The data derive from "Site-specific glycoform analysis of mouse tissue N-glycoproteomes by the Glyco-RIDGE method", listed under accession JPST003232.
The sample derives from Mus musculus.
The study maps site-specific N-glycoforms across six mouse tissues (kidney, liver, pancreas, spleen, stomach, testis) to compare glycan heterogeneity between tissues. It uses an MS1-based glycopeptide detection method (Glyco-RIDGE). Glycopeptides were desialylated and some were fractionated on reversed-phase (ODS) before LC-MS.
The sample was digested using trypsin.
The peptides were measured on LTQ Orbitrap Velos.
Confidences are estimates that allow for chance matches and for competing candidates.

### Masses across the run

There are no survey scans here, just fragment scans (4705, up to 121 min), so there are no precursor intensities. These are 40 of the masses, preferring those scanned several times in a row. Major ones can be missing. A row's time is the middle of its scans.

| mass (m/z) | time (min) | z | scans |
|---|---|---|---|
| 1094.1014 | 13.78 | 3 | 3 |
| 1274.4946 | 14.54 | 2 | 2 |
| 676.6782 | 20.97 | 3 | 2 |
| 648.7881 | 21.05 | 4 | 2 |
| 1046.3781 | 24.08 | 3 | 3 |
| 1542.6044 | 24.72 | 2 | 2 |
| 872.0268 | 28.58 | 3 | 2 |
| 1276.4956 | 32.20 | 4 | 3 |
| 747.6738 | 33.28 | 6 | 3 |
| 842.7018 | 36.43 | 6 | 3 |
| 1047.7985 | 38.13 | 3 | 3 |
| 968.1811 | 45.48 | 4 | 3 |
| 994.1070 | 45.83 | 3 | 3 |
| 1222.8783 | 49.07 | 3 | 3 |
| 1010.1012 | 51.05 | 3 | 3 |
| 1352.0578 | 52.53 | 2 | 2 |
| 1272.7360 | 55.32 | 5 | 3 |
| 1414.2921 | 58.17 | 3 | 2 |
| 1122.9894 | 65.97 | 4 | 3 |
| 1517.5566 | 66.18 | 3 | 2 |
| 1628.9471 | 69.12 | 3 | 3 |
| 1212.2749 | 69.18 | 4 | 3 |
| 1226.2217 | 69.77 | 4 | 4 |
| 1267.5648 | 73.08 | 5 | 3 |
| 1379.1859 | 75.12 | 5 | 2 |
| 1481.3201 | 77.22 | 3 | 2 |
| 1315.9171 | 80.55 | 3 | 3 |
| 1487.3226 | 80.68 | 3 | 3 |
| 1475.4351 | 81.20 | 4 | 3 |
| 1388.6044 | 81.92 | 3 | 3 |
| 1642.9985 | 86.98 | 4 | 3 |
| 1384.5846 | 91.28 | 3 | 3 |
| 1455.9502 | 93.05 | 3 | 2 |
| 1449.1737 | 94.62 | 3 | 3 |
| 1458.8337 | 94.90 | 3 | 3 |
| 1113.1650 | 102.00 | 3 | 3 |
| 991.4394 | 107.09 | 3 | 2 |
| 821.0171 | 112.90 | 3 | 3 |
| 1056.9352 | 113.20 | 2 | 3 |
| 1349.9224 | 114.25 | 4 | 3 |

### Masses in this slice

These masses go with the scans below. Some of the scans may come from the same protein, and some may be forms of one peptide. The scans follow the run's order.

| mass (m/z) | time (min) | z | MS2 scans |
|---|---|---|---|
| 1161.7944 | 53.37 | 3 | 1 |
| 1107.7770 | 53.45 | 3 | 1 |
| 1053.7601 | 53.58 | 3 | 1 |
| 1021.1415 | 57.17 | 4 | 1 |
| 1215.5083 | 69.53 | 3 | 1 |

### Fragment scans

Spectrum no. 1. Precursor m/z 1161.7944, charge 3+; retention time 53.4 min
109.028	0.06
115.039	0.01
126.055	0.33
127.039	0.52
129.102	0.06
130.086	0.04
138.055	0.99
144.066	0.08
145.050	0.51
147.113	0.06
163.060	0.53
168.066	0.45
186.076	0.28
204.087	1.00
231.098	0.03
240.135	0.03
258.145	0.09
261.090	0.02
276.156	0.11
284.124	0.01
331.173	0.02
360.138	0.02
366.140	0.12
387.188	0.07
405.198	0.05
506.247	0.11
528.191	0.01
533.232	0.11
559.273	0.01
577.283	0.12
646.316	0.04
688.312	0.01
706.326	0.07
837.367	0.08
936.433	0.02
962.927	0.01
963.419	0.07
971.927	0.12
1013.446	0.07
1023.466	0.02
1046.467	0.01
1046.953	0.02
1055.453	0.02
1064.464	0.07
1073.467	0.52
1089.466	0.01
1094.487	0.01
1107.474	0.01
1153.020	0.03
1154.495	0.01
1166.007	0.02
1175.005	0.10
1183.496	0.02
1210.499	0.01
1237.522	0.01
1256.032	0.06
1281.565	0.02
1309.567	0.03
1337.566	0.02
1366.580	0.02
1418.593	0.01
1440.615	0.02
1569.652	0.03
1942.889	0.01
Candidate peptides:
#1 SSRSDIN[Glycan:HexNAc2Hex7]C[Carbamidomethyl]SVMEATEEK | strong
Matched peaks:
y1: 147.113
y2: 276.156
y3: 405.198
y4: 506.247
y5: 577.283
y6: 706.326
y7: 837.367
y8: 936.433
y9: 1023.466
y10: 1183.496
b3: 331.173
b5: 533.232
b6: 646.316
b11: 1237.522
b12: 1366.580
y1-H2O: 129.102
y1-NH3: 130.086
y2-H2O: 258.145
y3-H2O: 387.188
y5-H2O: 559.273
y6-H2O: 688.312
b10-NH3: 1089.466
HexNAc fragment oxonium: 138.055
HexNAc fragment oxonium: 144.066
HexNAc-2H2O oxonium: 168.066
HexNAc-H2O oxonium: 186.076
HexNAc oxonium: 204.087
HexHexNAc oxonium: 366.140
Hex2HexNAc oxonium: 528.191
Y0²⁺: 971.927
Y1²⁺: 1073.467
Y2²⁺: 1175.005
Y3²⁺: 1256.032
internal TE: 231.098
internal ME: 261.090
internal TEE: 360.138

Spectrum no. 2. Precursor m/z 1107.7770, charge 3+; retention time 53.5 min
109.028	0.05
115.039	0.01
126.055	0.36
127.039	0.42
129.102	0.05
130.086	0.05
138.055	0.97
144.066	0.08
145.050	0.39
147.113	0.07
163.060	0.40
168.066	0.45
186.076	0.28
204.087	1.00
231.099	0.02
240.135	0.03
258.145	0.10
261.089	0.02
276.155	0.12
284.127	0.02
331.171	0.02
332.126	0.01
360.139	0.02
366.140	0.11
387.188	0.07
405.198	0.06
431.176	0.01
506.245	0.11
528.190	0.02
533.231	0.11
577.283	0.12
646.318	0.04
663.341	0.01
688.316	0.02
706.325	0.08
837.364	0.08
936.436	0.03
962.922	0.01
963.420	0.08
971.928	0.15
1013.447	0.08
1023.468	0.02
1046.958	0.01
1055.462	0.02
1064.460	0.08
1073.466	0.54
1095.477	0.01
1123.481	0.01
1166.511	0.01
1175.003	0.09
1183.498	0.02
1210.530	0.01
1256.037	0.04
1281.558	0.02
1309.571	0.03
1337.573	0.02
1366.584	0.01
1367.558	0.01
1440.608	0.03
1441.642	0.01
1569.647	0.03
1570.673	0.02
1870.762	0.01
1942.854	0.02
Candidate peptides:
#1 SSRSDIN[Glycan:HexNAc2Hex6]C[Carbamidomethyl]SVMEATEEK | strong
Matched peaks:
y1: 147.113
y2: 276.155
y3: 405.198
y4: 506.245
y5: 577.283
y6: 706.325
y7: 837.364
y8: 936.436
y9: 1023.468
y10: 1183.498
b3: 331.171
b5: 533.231
b6: 646.318
b12: 1366.584
y1-H2O: 129.102
y1-NH3: 130.086
y2-H2O: 258.145
y3-H2O: 387.188
y6-H2O: 688.316
HexNAc fragment oxonium: 138.055
HexNAc fragment oxonium: 144.066
HexNAc-2H2O oxonium: 168.066
HexNAc-H2O oxonium: 186.076
HexNAc oxonium: 204.087
HexHexNAc oxonium: 366.140
Hex2HexNAc oxonium: 528.190
Y0²⁺: 971.928
Y1²⁺: 1073.466
Y2²⁺: 1175.003
Y3²⁺: 1256.037
Y0: 1942.854
internal TE: 231.099
internal ME: 261.089
internal MEA: 332.126
internal TEE: 360.139
internal EATE: 431.176

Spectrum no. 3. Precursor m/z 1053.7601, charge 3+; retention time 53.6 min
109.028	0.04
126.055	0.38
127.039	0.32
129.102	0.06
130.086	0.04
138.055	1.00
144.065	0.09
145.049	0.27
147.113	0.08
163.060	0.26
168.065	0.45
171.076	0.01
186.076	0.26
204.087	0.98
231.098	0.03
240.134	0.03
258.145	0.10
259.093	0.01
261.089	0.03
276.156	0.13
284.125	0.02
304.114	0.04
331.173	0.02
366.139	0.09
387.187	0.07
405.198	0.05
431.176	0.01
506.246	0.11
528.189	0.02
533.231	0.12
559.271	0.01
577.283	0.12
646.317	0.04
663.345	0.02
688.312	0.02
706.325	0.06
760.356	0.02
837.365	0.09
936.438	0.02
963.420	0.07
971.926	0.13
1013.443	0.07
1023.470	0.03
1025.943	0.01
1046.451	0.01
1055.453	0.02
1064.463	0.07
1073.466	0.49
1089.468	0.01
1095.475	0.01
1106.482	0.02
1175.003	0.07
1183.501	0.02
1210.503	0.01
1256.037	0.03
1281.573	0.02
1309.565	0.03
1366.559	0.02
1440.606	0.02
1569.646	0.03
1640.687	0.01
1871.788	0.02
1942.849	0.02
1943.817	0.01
Candidate peptides:
#1 SSRSDIN[Glycan:HexNAc2Hex5]C[Carbamidomethyl]SVMEATEEK | strong
Matched peaks:
y1: 147.113
y2: 276.156
y3: 405.198
y4: 506.246
y5: 577.283
y6: 706.325
y7: 837.365
y8: 936.438
y9: 1023.470
y10: 1183.501
b3: 331.173
b5: 533.231
b6: 646.317
b7: 760.356
b10: 1106.482
b12: 1366.559
y1-H2O: 129.102
y1-NH3: 130.086
y2-H2O: 258.145
y3-H2O: 387.187
y5-H2O: 559.271
y6-H2O: 688.312
b10-NH3: 1089.468
HexNAc fragment oxonium: 138.055
HexNAc fragment oxonium: 144.065
HexNAc-2H2O oxonium: 168.065
HexNAc-H2O oxonium: 186.076
HexNAc oxonium: 204.087
HexHexNAc oxonium: 366.139
Hex2HexNAc oxonium: 528.189
Y0²⁺: 971.926
Y1²⁺: 1073.466
Y2²⁺: 1175.003
Y3²⁺: 1256.037
Y0: 1942.849
internal TE: 231.098
internal EE: 259.093
internal ME: 261.089
internal EATE: 431.176

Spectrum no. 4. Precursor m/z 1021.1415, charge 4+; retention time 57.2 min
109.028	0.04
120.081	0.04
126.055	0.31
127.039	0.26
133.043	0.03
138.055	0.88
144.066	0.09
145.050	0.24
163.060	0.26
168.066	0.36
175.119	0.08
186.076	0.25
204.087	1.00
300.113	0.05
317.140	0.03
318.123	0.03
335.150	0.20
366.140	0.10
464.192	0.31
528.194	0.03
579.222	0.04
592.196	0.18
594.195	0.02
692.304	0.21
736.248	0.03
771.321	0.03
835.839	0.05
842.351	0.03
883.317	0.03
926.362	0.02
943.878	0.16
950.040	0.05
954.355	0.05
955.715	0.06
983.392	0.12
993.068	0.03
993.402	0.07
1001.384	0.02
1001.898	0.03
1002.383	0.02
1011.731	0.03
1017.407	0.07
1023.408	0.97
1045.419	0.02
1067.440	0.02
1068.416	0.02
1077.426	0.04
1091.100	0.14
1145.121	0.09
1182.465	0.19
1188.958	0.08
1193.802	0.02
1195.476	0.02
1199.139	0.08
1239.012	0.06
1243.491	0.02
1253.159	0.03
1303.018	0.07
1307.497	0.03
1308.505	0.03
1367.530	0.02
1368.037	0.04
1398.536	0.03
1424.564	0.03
Candidate peptides:
#1 C[Carbamidomethyl]RC[Carbamidomethyl]DSGFALDSEERN[Glycan:HexNAc2Hex5]C[Carbamidomethyl]TDIDEC[Carbamidomethyl]R | strong
Matched peaks:
y1: 175.119
y2: 335.150
y3: 464.192
y4: 579.222
y5: 692.304
y8: 1068.416
b2: 317.140
b4: 592.196
b6: 736.248
b7: 883.317
b8: 954.355
b9: 1067.440
b10: 1182.465
b12: 1398.536
b14²⁺: 842.351
y2-NH3: 318.123
y16-NH3²⁺: 983.392
b2-NH3: 300.113
a1: 133.043
a8: 926.362
HexNAc fragment oxonium: 138.055
HexNAc fragment oxonium: 144.066
HexNAc-2H2O oxonium: 168.066
HexNAc-H2O oxonium: 186.076
HexNAc oxonium: 204.087
HexHexNAc oxonium: 366.140
Hex2HexNAc oxonium: 528.194
Y0³⁺: 955.715
Y1³⁺: 1023.408
Y2³⁺: 1091.100
Y3³⁺: 1145.121
Y4³⁺: 1199.139
Y5³⁺: 1253.159
immonium F: 120.081

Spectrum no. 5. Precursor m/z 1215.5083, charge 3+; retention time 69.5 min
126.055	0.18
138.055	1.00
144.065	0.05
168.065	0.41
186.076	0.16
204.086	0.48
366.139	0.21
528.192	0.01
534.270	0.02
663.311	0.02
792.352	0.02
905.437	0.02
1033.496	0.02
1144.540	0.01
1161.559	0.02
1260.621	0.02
Candidate peptides: unknown

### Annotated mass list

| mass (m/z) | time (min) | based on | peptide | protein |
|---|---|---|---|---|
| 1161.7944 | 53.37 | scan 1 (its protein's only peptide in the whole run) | SSRSDIN[Glycan:HexNAc2Hex7]C[Carbamidomethyl]SVMEATEEK | Ctsc (rests on one peptide) |
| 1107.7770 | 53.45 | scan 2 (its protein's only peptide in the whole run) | SSRSDIN[Glycan:HexNAc2Hex6]C[Carbamidomethyl]SVMEATEEK | Ctsc (rests on one peptide) |
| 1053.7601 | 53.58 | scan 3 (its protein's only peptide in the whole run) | SSRSDIN[Glycan:HexNAc2Hex5]C[Carbamidomethyl]SVMEATEEK | Ctsc (rests on one peptide) |
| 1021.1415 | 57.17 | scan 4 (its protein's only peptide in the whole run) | C[Carbamidomethyl]RC[Carbamidomethyl]DSGFALDSEERN[Glycan:HexNAc2Hex5]C[Carbamidomethyl]TDIDEC[Carbamidomethyl]R | Fbn1 (rests on one peptide) |
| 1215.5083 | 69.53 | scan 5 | unknown | - |